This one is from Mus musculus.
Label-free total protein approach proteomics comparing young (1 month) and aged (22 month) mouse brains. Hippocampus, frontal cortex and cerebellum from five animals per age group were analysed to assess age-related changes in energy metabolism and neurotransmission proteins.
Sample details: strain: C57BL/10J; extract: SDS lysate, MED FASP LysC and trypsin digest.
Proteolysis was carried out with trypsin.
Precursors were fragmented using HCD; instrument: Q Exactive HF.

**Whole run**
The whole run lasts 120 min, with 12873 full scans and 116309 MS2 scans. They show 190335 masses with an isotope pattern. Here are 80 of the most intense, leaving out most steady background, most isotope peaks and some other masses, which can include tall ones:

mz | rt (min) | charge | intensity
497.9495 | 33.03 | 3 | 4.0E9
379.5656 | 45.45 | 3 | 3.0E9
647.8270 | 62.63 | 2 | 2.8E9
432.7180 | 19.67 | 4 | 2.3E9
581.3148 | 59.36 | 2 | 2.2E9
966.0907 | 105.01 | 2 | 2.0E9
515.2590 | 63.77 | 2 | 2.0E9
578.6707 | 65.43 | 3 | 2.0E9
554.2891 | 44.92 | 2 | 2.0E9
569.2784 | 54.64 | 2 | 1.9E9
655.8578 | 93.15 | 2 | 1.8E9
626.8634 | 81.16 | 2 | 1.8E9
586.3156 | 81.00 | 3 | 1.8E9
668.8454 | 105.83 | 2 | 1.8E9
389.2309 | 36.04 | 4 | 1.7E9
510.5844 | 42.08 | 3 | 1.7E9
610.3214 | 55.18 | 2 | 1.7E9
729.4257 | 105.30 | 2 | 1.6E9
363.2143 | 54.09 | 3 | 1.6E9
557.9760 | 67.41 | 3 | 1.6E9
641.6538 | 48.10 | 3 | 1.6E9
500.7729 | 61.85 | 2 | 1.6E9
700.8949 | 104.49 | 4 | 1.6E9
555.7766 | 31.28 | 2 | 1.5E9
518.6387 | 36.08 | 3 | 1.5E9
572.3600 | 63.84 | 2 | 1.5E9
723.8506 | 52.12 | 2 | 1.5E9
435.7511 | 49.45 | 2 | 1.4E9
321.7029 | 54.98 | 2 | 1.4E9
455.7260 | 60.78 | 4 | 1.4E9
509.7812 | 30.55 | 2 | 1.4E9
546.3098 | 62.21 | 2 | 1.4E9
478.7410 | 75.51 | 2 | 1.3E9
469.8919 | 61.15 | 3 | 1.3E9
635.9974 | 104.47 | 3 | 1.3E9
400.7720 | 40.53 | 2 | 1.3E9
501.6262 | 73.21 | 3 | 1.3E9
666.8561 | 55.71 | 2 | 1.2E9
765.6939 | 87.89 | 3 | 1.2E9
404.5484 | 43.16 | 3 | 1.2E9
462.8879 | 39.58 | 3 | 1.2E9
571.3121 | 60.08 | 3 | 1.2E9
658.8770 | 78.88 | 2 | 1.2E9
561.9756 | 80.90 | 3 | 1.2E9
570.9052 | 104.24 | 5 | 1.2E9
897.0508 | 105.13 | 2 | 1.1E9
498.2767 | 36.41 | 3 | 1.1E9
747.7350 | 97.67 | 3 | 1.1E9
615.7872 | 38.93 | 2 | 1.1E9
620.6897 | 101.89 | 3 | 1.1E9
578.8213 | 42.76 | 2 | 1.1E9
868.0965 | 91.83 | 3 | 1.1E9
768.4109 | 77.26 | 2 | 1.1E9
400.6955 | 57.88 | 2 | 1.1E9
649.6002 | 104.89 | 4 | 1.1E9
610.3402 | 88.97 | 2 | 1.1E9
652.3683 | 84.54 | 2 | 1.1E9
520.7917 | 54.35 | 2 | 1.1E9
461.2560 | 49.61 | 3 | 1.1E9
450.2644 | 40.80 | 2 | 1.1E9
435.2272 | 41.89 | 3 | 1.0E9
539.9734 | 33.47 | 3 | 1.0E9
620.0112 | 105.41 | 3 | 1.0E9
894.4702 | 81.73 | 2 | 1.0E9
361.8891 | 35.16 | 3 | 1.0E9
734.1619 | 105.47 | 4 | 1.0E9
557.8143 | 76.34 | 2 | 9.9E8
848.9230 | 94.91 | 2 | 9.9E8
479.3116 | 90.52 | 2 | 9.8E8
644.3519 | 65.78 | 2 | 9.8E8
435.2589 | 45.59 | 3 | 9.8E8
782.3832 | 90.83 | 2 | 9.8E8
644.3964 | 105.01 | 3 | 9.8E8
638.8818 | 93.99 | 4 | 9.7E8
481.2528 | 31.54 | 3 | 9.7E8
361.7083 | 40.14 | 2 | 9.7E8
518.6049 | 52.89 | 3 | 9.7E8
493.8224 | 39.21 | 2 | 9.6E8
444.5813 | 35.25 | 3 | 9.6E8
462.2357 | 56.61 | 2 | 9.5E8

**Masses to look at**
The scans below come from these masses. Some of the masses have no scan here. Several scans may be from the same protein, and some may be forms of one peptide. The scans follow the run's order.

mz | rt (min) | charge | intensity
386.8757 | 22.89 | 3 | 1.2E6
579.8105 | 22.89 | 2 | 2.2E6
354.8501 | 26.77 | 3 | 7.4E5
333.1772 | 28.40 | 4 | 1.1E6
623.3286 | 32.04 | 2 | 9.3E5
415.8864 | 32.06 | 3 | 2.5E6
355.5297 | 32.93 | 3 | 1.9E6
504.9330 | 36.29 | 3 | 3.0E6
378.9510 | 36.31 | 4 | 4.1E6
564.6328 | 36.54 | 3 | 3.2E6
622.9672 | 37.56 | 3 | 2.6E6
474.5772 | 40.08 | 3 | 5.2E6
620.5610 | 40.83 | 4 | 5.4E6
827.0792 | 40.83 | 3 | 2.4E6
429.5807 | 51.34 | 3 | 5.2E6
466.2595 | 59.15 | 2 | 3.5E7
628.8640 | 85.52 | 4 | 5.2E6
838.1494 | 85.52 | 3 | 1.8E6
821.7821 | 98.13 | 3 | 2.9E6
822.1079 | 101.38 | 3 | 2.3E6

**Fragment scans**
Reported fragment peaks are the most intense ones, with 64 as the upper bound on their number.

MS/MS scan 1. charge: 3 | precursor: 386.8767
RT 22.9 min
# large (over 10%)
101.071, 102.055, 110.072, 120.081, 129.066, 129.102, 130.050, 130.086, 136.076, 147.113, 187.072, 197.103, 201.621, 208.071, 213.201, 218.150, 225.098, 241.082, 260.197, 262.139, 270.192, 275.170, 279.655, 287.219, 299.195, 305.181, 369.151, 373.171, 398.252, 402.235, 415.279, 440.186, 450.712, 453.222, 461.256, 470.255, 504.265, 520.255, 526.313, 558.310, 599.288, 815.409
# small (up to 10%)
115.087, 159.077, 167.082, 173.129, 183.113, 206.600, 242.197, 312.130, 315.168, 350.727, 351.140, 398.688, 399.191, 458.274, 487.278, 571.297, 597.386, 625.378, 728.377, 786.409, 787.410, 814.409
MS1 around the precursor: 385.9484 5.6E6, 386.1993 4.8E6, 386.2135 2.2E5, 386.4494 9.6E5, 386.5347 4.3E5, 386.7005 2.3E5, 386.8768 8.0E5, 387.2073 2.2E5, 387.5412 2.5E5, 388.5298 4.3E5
Ranking:
  RLQQELEDK - high, 99%
Assignments: Q immonium = 101.07, E immonium = 102.06, y(1)-H2O = 129.10, y(1)-NH3 = 130.09, y(1) = 147.11, a(2) = 242.20, y(2) = 262.14, b(2) = 270.19, y(3)-H2O = 373.17, b(3) = 398.25, y(4) = 504.27, b(4) = 526.31

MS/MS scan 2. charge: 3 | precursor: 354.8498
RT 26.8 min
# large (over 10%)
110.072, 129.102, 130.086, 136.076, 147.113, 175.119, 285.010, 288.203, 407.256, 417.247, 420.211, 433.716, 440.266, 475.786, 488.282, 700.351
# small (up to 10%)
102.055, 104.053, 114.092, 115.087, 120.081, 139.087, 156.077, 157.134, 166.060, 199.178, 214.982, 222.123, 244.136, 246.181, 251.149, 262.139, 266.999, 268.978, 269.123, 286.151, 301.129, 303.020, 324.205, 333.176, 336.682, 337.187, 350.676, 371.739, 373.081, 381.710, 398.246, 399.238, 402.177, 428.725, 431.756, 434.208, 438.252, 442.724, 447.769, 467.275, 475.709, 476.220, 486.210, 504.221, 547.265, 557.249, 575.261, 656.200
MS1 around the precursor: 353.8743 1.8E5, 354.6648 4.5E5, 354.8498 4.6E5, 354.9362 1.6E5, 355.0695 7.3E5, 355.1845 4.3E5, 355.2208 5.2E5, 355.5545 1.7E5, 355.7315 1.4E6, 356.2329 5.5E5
Ranking:
  ERMSAAELR - fairly high, 90%
Assignments: a(1) = 102.06, M immonium = 104.05, y(1) = 175.12, b(2)-NH3 = 269.12, b(2) = 286.15, y(2) = 288.20, y(3)-H2O = 399.24, y(3) = 417.25, b(4)-H2O = 486.21, y(4) = 488.28, b(4) = 504.22, a(5) = 547.27, b(5)-H2O = 557.25, b(5) = 575.26

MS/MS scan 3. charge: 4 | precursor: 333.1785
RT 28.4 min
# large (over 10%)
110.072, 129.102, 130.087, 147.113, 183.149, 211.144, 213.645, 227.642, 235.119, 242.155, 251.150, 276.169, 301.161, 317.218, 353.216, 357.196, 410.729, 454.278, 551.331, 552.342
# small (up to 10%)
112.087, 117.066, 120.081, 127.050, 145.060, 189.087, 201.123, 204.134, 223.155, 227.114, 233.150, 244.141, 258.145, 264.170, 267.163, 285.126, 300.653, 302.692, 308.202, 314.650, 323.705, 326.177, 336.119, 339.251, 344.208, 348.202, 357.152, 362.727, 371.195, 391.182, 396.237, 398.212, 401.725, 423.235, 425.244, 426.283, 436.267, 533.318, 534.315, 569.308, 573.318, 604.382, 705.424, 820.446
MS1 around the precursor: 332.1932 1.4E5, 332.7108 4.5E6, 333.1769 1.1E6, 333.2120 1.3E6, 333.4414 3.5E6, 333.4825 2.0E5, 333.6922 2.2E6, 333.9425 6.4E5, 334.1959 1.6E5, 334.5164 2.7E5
Ranking:
  HGRNYIVVDEK - fairly high, 90%
Assignments: H immonium = 110.07, R-NH3 immonium = 112.09, y(1)-H2O = 129.10, y(1)-NH3 = 130.09, y(1) = 147.11, y(2)-H2O = 258.15, b(5)(2+) = 314.65, b(6)(2+) = 371.20, y(3) = 391.18, y(10)(3+) = 398.21

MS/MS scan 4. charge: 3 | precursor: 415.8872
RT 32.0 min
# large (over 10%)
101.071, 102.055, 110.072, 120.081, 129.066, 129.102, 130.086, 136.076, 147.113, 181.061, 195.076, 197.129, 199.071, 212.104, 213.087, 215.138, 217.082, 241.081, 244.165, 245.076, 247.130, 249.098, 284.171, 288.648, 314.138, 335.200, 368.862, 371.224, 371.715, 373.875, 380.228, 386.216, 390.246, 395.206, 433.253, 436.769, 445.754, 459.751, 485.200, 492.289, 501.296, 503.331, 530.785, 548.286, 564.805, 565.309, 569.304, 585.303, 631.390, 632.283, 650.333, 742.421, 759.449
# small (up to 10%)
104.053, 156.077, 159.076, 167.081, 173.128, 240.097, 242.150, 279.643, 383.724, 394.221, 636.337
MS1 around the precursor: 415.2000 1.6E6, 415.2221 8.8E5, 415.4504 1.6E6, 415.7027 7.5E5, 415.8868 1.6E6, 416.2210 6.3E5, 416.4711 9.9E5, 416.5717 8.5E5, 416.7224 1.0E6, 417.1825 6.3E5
Ranking:
  DEEIQQLRSK - high, 99%
Assignments: Q immonium = 101.07, E immonium = 102.06, y(1)-H2O = 129.10, y(1)-NH3 = 130.09, y(1) = 147.11, a(2) = 217.08, b(2) = 245.08, y(6)-H2O(2+) = 371.22, y(6)-NH3(2+) = 371.72, y(6)(2+) = 380.23, y(3) = 390.25, y(7)(2+) = 436.77, y(8)-H2O(2+) = 492.29, y(8)(2+) = 501.30, y(4) = 503.33, y(5) = 631.39, y(6)-NH3 = 742.42, y(6) = 759.45

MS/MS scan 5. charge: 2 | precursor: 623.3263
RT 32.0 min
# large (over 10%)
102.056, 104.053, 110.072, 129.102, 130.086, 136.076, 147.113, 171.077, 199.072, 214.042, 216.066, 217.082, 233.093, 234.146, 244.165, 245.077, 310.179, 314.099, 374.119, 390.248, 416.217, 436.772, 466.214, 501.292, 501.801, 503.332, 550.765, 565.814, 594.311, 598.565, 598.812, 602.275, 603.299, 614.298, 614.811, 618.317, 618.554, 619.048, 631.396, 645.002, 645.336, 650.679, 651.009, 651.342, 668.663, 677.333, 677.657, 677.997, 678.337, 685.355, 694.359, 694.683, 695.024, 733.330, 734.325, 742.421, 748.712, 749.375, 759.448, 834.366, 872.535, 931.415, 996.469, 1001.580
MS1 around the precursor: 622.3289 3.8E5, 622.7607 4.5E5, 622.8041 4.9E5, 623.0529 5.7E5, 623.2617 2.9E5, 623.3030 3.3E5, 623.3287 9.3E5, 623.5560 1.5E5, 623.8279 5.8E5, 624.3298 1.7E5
The same neutral mass as scan 4, at another charge and at about the same time. The peaks in common include scan 4's b(2), y(1), y(3), y(4), y(5), y(6), y(7)(2+) and y(8)(2+).
Ranking:
  DEEIQQLRSK - high, 99%
Assignments: E immonium = 102.06, y(1)-H2O = 129.10, y(1)-NH3 = 130.09, y(1) = 147.11, a(2) = 217.08, y(2) = 234.15, b(2) = 245.08, b(3) = 374.12, y(3) = 390.25, y(7)(2+) = 436.77, y(8)(2+) = 501.29, y(4) = 503.33, y(9)(2+) = 565.81, prec-NH3(2+) = 614.81, y(5) = 631.40, y(6)-NH3 = 742.42, y(6) = 759.45, y(7) = 872.54, y(8) = 1001.58

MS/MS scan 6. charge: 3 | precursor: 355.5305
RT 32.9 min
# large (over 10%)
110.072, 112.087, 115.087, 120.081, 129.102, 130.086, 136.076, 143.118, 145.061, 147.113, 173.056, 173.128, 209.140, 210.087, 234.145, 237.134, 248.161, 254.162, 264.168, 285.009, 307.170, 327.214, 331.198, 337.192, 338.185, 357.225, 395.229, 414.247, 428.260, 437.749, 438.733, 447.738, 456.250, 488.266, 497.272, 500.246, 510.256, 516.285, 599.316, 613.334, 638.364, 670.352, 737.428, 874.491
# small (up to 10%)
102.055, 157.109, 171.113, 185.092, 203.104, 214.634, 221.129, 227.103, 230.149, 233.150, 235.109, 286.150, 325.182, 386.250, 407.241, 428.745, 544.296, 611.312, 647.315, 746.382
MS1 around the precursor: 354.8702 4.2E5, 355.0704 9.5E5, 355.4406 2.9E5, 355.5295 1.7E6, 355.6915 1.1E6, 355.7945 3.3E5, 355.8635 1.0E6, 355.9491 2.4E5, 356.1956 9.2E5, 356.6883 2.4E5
Ranking:
  AVREVDFTK - high, 99%
Assignments: E immonium = 102.06, R-NH3 immonium = 112.09, F immonium = 120.08, y(1)-H2O = 129.10, y(1)-NH3 = 130.09, a(2) = 143.12, y(1) = 147.11, b(2) = 171.11, y(2)-H2O = 230.15, y(2) = 248.16, b(3) = 327.21, y(3) = 395.23, y(7)-H2O(2+) = 438.73, y(7)(2+) = 447.74, y(8)-H2O(2+) = 488.27, y(8)(2+) = 497.27, int(REVD) = 500.25, y(4) = 510.26, b(6) = 670.35

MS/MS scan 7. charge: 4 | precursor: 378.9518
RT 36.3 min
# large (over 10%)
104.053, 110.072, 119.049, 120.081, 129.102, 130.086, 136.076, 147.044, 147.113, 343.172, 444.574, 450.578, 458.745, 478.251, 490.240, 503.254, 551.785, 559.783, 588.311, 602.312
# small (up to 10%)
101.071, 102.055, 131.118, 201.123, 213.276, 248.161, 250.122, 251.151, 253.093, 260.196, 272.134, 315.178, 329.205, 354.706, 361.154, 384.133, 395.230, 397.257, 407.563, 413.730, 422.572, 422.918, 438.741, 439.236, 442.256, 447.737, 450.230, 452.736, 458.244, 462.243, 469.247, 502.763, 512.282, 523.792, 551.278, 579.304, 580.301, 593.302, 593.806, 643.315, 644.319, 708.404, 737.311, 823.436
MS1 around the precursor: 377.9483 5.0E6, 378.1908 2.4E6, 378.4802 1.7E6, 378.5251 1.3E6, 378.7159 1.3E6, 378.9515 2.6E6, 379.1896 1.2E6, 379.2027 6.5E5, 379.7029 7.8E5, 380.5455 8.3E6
Against scan 6, this peptide measures about 448.21 Da heavier. Recurring here: that scan's y(1), y(2), y(3) and y(7)(2+).
Ranking:
  YERAVREVDFTK - high, 99%
Assignments: E immonium = 102.06, F immonium = 120.08, y(1)-H2O = 129.10, y(1)-NH3 = 130.09, Y immonium = 136.08, y(1) = 147.11, y(2) = 248.16, y(3) = 395.23, y(10)(3+) = 407.56, y(7)(2+) = 447.74, y(11)(3+) = 450.58, b(7)(2+) = 452.74, b(9)(2+) = 559.78
Looks chimeric with: RDAFMDHLK, charge 3, m/z 378.19; its peaks: y(2) = 260.20, b(2) = 272.13, b(3) = 343.17, y(3) = 397.26, b(4) = 490.24, y(4) = 512.28

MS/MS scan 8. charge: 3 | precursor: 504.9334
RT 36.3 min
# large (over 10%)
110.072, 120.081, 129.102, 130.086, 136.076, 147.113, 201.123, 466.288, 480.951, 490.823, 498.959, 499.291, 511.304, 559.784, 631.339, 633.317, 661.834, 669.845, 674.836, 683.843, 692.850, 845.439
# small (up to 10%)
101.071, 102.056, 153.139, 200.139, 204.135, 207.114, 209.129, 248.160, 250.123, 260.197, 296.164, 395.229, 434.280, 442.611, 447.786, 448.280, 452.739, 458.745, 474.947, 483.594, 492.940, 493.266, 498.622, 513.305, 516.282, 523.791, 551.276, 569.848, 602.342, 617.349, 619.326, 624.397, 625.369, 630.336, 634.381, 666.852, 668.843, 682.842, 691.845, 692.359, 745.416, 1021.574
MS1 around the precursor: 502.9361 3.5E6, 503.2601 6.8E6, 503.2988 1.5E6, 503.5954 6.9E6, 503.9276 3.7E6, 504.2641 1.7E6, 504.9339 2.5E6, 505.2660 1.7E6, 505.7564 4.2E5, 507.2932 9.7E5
Same neutral mass as scan 7, at another charge and at about the same time. Recurring here: that scan's b(7)(2+), b(9)(2+), y(1), y(2) and y(3).
Ranking:
  YERAVREVDFTK - fairly high, 90%
Assignments: E immonium = 102.06, F immonium = 120.08, y(1)-H2O = 129.10, y(1)-NH3 = 130.09, Y immonium = 136.08, y(1) = 147.11, y(2) = 248.16, y(5)-H2O(2+) = 296.16, y(3) = 395.23, b(7)(2+) = 452.74, b(8)-H2O(2+) = 493.27, y(9)-H2O(2+) = 523.79, b(9)-NH3(2+) = 551.28, b(9)(2+) = 559.78, b(5) = 619.33, b(10)(2+) = 633.32, y(11)-NH3(2+) = 666.85, b(11)-H2O(2+) = 674.84, b(11)(2+) = 683.84

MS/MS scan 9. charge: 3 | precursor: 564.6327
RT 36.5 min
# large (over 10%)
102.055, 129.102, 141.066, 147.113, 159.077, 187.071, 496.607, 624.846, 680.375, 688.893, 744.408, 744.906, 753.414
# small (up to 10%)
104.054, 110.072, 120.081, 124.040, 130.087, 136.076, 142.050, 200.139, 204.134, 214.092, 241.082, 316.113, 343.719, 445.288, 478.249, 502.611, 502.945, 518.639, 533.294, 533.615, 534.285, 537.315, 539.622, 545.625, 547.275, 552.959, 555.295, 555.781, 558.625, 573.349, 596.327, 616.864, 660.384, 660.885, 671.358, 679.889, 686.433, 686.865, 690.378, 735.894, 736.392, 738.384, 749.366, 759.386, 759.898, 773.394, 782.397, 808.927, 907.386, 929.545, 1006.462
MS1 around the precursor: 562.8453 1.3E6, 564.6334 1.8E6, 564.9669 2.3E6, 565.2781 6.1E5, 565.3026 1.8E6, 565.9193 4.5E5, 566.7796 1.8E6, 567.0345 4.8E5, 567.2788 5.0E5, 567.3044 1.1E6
Ranking:
  GEEGSFRGSVLQRAAK - high, 99%
Assignments: E immonium = 102.06, F immonium = 120.08, y(1)-H2O = 129.10, y(1)-NH3 = 130.09, y(1) = 147.11, a(2) = 159.08, b(2) = 187.07, y(2)-H2O = 200.14, b(3) = 316.11, y(6)(2+) = 343.72, y(4) = 445.29, y(14)(3+) = 502.61, y(14)(3+)+i = 502.95, y(15)(3+) = 545.63, prec-H2O(3+) = 558.63, y(5) = 573.35, y(11)(2+) = 616.86, y(12)(2+) = 660.38, y(12)(2+)+i = 660.89, y(13)-H2O(2+) = 679.89, y(13)-NH3(2+) = 680.38, y(6) = 686.43, y(13)(2+) = 688.89, y(14)-H2O(2+) = 744.41, y(14)-NH3(2+) = 744.91, y(14)(2+) = 753.41, b(15)(2+) = 773.39, y(15)-H2O(2+) = 808.93, b(9) = 907.39, y(9) = 929.55, b(10) = 1006.46

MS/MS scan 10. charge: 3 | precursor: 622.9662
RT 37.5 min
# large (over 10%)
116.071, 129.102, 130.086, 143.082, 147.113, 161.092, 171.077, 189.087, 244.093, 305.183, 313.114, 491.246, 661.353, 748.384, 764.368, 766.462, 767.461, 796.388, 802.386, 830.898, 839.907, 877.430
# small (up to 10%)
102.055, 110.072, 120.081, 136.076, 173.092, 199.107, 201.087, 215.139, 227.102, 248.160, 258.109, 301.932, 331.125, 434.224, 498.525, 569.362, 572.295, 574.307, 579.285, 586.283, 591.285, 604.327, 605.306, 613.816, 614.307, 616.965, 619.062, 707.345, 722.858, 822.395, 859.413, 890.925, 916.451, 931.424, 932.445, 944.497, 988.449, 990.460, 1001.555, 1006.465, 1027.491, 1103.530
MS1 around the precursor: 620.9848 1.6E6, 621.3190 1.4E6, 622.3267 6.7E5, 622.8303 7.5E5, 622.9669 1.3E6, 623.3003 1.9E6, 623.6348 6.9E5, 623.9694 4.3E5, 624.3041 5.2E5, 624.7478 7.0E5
Ranking:
  STSFRQGPEESGLGEGTK - high, 99%
Assignments: E immonium = 102.06, y(2)-NH3(2+) = 116.07, F immonium = 120.08, y(1)-H2O = 129.10, y(1)-NH3 = 130.09, y(1) = 147.11, a(2) = 161.09, b(2)-H2O = 171.08, b(2) = 189.09, int(PE-CO) = 199.11, int(PE) = 227.10, int(GEG) = 244.09, y(2) = 248.16, b(3)-H2O = 258.11, y(3) = 305.18, y(4) = 434.22, y(5) = 491.25, b(5) = 579.29, y(6) = 604.33, prec-H2O(3+) = 616.97, y(7) = 661.35, b(6) = 707.35, y(14)(2+) = 722.86, y(8) = 748.38, b(7) = 764.37, y(15)(2+) = 796.39, y(16)-H2O(2+) = 830.90, y(16)(2+) = 839.91, y(9)-H2O = 859.41, y(9) = 877.43, y(10)-H2O = 988.45, b(9) = 990.46, y(10) = 1006.47, y(11) = 1103.53

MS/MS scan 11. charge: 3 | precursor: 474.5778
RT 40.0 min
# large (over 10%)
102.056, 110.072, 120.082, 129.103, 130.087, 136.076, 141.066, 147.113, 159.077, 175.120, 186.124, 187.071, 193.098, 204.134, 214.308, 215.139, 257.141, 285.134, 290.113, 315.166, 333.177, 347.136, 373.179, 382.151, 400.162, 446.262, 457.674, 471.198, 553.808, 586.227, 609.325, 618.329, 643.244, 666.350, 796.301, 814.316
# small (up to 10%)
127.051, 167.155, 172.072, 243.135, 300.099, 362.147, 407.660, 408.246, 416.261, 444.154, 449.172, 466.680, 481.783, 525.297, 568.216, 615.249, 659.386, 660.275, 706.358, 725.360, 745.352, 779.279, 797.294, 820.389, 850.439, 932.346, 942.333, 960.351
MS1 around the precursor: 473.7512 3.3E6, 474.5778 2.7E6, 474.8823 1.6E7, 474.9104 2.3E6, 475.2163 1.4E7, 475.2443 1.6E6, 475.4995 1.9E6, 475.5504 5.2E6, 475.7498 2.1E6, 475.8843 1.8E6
Compared with scan 9, the neutral mass is about 270.16 Da lighter. Shared peaks include scan 9's b(2). Shifted by that mass, divided by the ion's charge: that scan's y(4) to 175.12 (y(1) here), y(6) to 416.26 (y(3) here), y(9) to 659.39 (y(6) here), y(11)(2+) to 481.78 (y(8)(2+) here), y(12)(2+) to 525.30 (y(9)(2+) here).
Ranking:
  GEEGSFRGSVLQR - high, 99%
Assignments: E immonium = 102.06, F immonium = 120.08, a(2) = 159.08, y(1) = 175.12, b(2) = 187.07, y(7)(2+) = 408.25, y(3) = 416.26, y(8)(2+) = 481.78, y(9)(2+) = 525.30, y(10)(2+) = 553.81, y(11)-H2O(2+) = 609.33, y(11)(2+) = 618.33, y(6) = 659.39
Looks chimeric with: HFDADGNGYIEGK, charge 3, m/z 474.88; its peaks: y(1) = 147.11, y(2) = 204.13, b(2) = 285.13, y(3) = 333.18, b(3) = 400.16, y(4) = 446.26, b(4) = 471.20, b(5) = 586.23, b(6) = 643.24, y(6) = 666.35, b(8) = 814.32

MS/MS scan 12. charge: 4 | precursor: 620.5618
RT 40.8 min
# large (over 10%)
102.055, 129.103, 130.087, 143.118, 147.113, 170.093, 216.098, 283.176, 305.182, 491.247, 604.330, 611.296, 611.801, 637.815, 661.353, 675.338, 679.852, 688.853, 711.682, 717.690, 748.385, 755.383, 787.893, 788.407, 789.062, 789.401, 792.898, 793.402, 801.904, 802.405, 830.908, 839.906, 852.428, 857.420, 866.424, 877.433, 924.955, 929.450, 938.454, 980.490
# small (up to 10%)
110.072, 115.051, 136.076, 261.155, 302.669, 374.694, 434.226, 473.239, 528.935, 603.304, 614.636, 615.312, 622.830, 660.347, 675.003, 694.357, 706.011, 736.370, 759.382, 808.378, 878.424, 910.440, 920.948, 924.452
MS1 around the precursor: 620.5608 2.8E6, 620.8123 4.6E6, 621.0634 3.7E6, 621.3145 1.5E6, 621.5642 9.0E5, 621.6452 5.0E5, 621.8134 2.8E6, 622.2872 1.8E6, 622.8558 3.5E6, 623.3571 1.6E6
Relative to scan 10, this peptide measures about 612.34 Da heavier. The peaks in common include scan 10's y(3), y(4), y(5), y(6), y(7), y(8), y(9) and y(16)(2+).
Ranking:
  GGTLQRSTSFRQGPEESGLGEGTK - high, 99%
Assignments: E immonium = 102.06, b(2) = 115.05, y(1)-H2O = 129.10, y(1)-NH3 = 130.09, y(1) = 147.11, b(3) = 216.10, y(6)(2+) = 302.67, y(3) = 305.18, y(8)(2+) = 374.69, y(4) = 434.23, y(5)-H2O = 473.24, y(5) = 491.25, y(6) = 604.33, b(12)(2+) = 660.35, y(7) = 661.35, y(19)(3+) = 675.00, y(19)(3+)+i = 675.34, b(13)-H2O(2+) = 679.85, b(13)(2+) = 688.85, y(20)(3+) = 717.69, y(8) = 748.39, y(21)(3+) = 755.38, y(22)(3+) = 789.06, y(22)(3+)+i = 789.40, b(15)-H2O(2+) = 792.90, b(15)-NH3(2+) = 793.40, b(15)(2+) = 801.90, b(15)(2+)+i = 802.41, y(16)-H2O(2+) = 830.91, y(16)(2+) = 839.91, b(16)-H2O(2+) = 857.42, b(16)(2+) = 866.42, y(9) = 877.43, b(18)-H2O(2+) = 929.45, b(18)(2+) = 938.45

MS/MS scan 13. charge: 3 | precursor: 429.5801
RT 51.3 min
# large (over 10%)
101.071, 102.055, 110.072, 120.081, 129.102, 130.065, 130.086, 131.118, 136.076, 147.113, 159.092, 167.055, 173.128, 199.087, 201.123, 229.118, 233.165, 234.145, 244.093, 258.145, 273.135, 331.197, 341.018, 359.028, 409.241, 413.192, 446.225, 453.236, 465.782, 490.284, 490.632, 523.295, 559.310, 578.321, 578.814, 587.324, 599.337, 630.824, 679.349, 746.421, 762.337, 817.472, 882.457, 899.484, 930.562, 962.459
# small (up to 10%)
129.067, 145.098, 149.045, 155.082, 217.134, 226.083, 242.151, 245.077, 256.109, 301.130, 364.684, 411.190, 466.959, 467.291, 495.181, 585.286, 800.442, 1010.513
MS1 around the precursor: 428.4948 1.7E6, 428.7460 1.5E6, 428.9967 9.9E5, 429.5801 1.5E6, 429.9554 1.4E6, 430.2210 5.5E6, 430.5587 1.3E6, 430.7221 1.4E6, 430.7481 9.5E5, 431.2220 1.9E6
Ranking:
  IQDLAIRCVQK - high, 99%
Assignments: Q immonium = 101.07, y(1)-H2O = 129.10, y(1)-NH3 = 130.09, y(1) = 147.11, b(2) = 242.15, y(2)-NH3 = 258.15, y(7)(2+) = 409.24, b(4)-NH3 = 453.24, y(8)(2+) = 465.78, y(9)(2+) = 523.30, y(10)-H2O(2+) = 578.32, y(10)-NH3(2+) = 578.81, y(10)(2+) = 587.32, y(7)-NH3 = 800.44, y(7) = 817.47, y(8) = 930.56

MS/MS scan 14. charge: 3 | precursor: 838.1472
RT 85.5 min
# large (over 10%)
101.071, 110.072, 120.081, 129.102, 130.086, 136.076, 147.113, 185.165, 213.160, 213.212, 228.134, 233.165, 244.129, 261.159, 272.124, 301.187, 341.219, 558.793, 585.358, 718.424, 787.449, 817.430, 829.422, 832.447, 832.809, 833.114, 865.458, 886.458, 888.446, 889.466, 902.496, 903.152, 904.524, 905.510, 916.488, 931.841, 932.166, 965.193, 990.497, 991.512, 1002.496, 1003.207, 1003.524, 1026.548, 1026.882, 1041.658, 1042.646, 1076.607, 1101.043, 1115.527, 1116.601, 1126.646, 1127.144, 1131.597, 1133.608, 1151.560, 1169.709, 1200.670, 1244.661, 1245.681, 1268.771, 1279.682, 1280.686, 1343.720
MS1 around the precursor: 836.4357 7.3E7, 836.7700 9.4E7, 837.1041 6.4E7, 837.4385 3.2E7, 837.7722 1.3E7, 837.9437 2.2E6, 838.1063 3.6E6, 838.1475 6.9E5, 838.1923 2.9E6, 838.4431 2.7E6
Ranking:
  LFTTVRPLIQVQLSEEQIRNK - high, 99%
Assignments: Q immonium = 101.07, F immonium = 120.08, y(1)-H2O = 129.10, y(1)-NH3 = 130.09, y(1) = 147.11, a(2) = 233.17, y(2)-NH3 = 244.13, b(2) = 261.16, int(IQV) = 341.22, b(10)(2+) = 585.36, b(6) = 718.42, y(6) = 787.45, y(7) = 916.49, y(8) = 1003.52, b(9) = 1041.66, y(9) = 1116.60, b(19)(2+) = 1126.65, b(10) = 1169.71, y(10) = 1244.66, b(11) = 1268.77, y(11) = 1343.72

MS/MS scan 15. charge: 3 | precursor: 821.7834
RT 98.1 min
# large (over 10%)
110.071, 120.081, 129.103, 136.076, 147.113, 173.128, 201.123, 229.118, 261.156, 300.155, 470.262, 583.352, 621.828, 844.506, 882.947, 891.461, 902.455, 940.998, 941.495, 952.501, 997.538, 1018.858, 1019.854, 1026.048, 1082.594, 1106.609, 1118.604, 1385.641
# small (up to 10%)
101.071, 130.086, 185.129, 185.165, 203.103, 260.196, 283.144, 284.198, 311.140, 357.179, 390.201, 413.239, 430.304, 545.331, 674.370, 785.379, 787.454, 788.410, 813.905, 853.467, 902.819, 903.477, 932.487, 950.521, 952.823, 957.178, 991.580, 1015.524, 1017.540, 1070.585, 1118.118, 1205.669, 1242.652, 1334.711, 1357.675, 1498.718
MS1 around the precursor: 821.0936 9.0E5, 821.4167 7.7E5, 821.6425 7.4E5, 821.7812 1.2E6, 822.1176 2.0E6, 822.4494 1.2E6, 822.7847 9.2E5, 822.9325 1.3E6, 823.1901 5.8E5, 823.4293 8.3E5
Ranking:
  DLALGLVPGDRLVEINGQNVENK - fairly high, 90%
Assignments: Q immonium = 101.07, y(1)-H2O = 129.10, y(1)-NH3 = 130.09, y(1) = 147.11, int(LA) = 185.13, a(2) = 201.12, b(2) = 229.12, y(2) = 261.16, int(LGL) = 284.20, b(3) = 300.16, y(6)-H2O(2+) = 357.18, y(3) = 390.20, b(4) = 413.24, b(5) = 470.26, b(6) = 583.35, y(16)-NH3(2+) = 882.95, y(16)(2+) = 891.46, y(17)-NH3(2+) = 932.49, y(17)(2+) = 941.00, y(17)(2+)+i = 941.50, y(18)(2+) = 997.54, y(9) = 1015.52, y(19)-NH3(2+) = 1017.54, y(19)(2+) = 1026.05, y(20)(2+) = 1082.59, y(21)(2+) = 1118.12

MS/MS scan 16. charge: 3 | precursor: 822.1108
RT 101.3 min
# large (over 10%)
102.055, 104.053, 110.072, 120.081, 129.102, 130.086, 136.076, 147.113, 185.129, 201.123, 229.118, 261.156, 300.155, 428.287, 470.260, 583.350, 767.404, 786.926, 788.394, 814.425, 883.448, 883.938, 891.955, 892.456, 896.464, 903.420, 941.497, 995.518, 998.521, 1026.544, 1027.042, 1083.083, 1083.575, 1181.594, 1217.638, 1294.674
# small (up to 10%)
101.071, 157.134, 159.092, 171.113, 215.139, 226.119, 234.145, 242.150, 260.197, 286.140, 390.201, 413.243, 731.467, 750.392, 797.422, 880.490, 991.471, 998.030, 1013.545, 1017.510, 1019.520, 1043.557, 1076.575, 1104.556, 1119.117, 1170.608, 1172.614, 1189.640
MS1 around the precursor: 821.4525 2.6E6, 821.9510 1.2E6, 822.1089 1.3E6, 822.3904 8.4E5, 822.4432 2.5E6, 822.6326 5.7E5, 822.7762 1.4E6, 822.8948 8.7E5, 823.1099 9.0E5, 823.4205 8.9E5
Compared with scan 15, this peptide measures about 0.98 Da heavier. Recurring here: that scan's b(2), b(3), b(4), b(5), b(6), y(1), y(2) and y(3). Moved by the same mass, divided by the ion's charge: scan 15's y(16)(2+) to 891.96, y(17)(2+) to 941.50, y(18)(2+) to 998.03, y(19)(2+) to 1026.54, y(20)(2+) to 1083.08.
Ranking:
  DLALGLVPGDRLVEIN(+0.98)GQNVENK - high, 98%
Assignments: Q immonium = 101.07, E immonium = 102.06, y(1)-H2O = 129.10, y(1)-NH3 = 130.09, y(1) = 147.11, int(LA-CO) = 157.13, int(LG) = 171.11, int(LA) = 185.13, a(2) = 201.12, b(2) = 229.12, int(ALG) = 242.15, y(2) = 261.16, int(IN(+0.98)G) = 286.14, b(3) = 300.16, y(3) = 390.20, b(4) = 413.24, b(5) = 470.26, b(6) = 583.35, y(7) = 788.39, y(16)-NH3(2+) = 883.45, y(16)(2+) = 891.96, y(16)(2+)+i = 892.46, y(8) = 903.42, y(17)(2+) = 941.50, y(18)(2+) = 998.03, y(19)(2+) = 1026.54, y(19)(2+)+i = 1027.04, y(20)(2+) = 1083.08, y(20)(2+)+i = 1083.58

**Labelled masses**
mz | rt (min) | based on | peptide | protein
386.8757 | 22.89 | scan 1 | RLQQELEDK | Myo18a
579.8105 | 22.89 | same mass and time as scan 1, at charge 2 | RLQQELEDK | Myo18a
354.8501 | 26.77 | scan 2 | ERMSAAELR | Myo18a
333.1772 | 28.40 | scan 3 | HGRNYIVVDEK | Myo18a
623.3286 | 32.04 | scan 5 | DEEIQQLRSK | Myo18a
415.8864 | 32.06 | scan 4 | DEEIQQLRSK | Myo18a
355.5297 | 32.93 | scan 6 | AVREVDFTK | Myo18a
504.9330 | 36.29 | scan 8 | YERAVREVDFTK | Myo18a
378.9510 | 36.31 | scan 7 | YERAVREVDFTK | Myo18a
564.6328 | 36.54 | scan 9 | GEEGSFRGSVLQRAAK | Myo18a
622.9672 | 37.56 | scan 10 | STSFRQGPEESGLGEGTK | Myo18a
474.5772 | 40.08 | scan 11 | GEEGSFRGSVLQR | Myo18a
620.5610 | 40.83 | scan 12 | GGTLQRSTSFRQGPEESGLGEGTK | Myo18a
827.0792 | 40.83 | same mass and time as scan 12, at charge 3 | GGTLQRSTSFRQGPEESGLGEGTK | Myo18a
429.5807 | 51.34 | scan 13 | IQDLAIRCVQK | Myo18a
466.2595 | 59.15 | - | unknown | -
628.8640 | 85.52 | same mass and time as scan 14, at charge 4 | LFTTVRPLIQVQLSEEQIRNK | Myo18a
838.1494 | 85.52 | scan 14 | LFTTVRPLIQVQLSEEQIRNK | Myo18a
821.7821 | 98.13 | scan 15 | DLALGLVPGDRLVEINGQNVENK | Myo18a
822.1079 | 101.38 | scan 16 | DLALGLVPGDRLVEIN(+0.98)GQNVENK | Myo18a

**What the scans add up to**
- Scans 1, 2, 3, 4, 5, 6, 7, 8, 9, 10, 11, 12, 13, 14, 15 and 16: 13 peptides of Unconventional myosin-XVIIIa (Myo18a, Q9JMH9). These scans cover residues 26-34, 108-123, 265-287, 720-743, 1132-1142, 1209-1219, 1235-1265, 1371-1382 and 1384-1392 of its 2050 residues.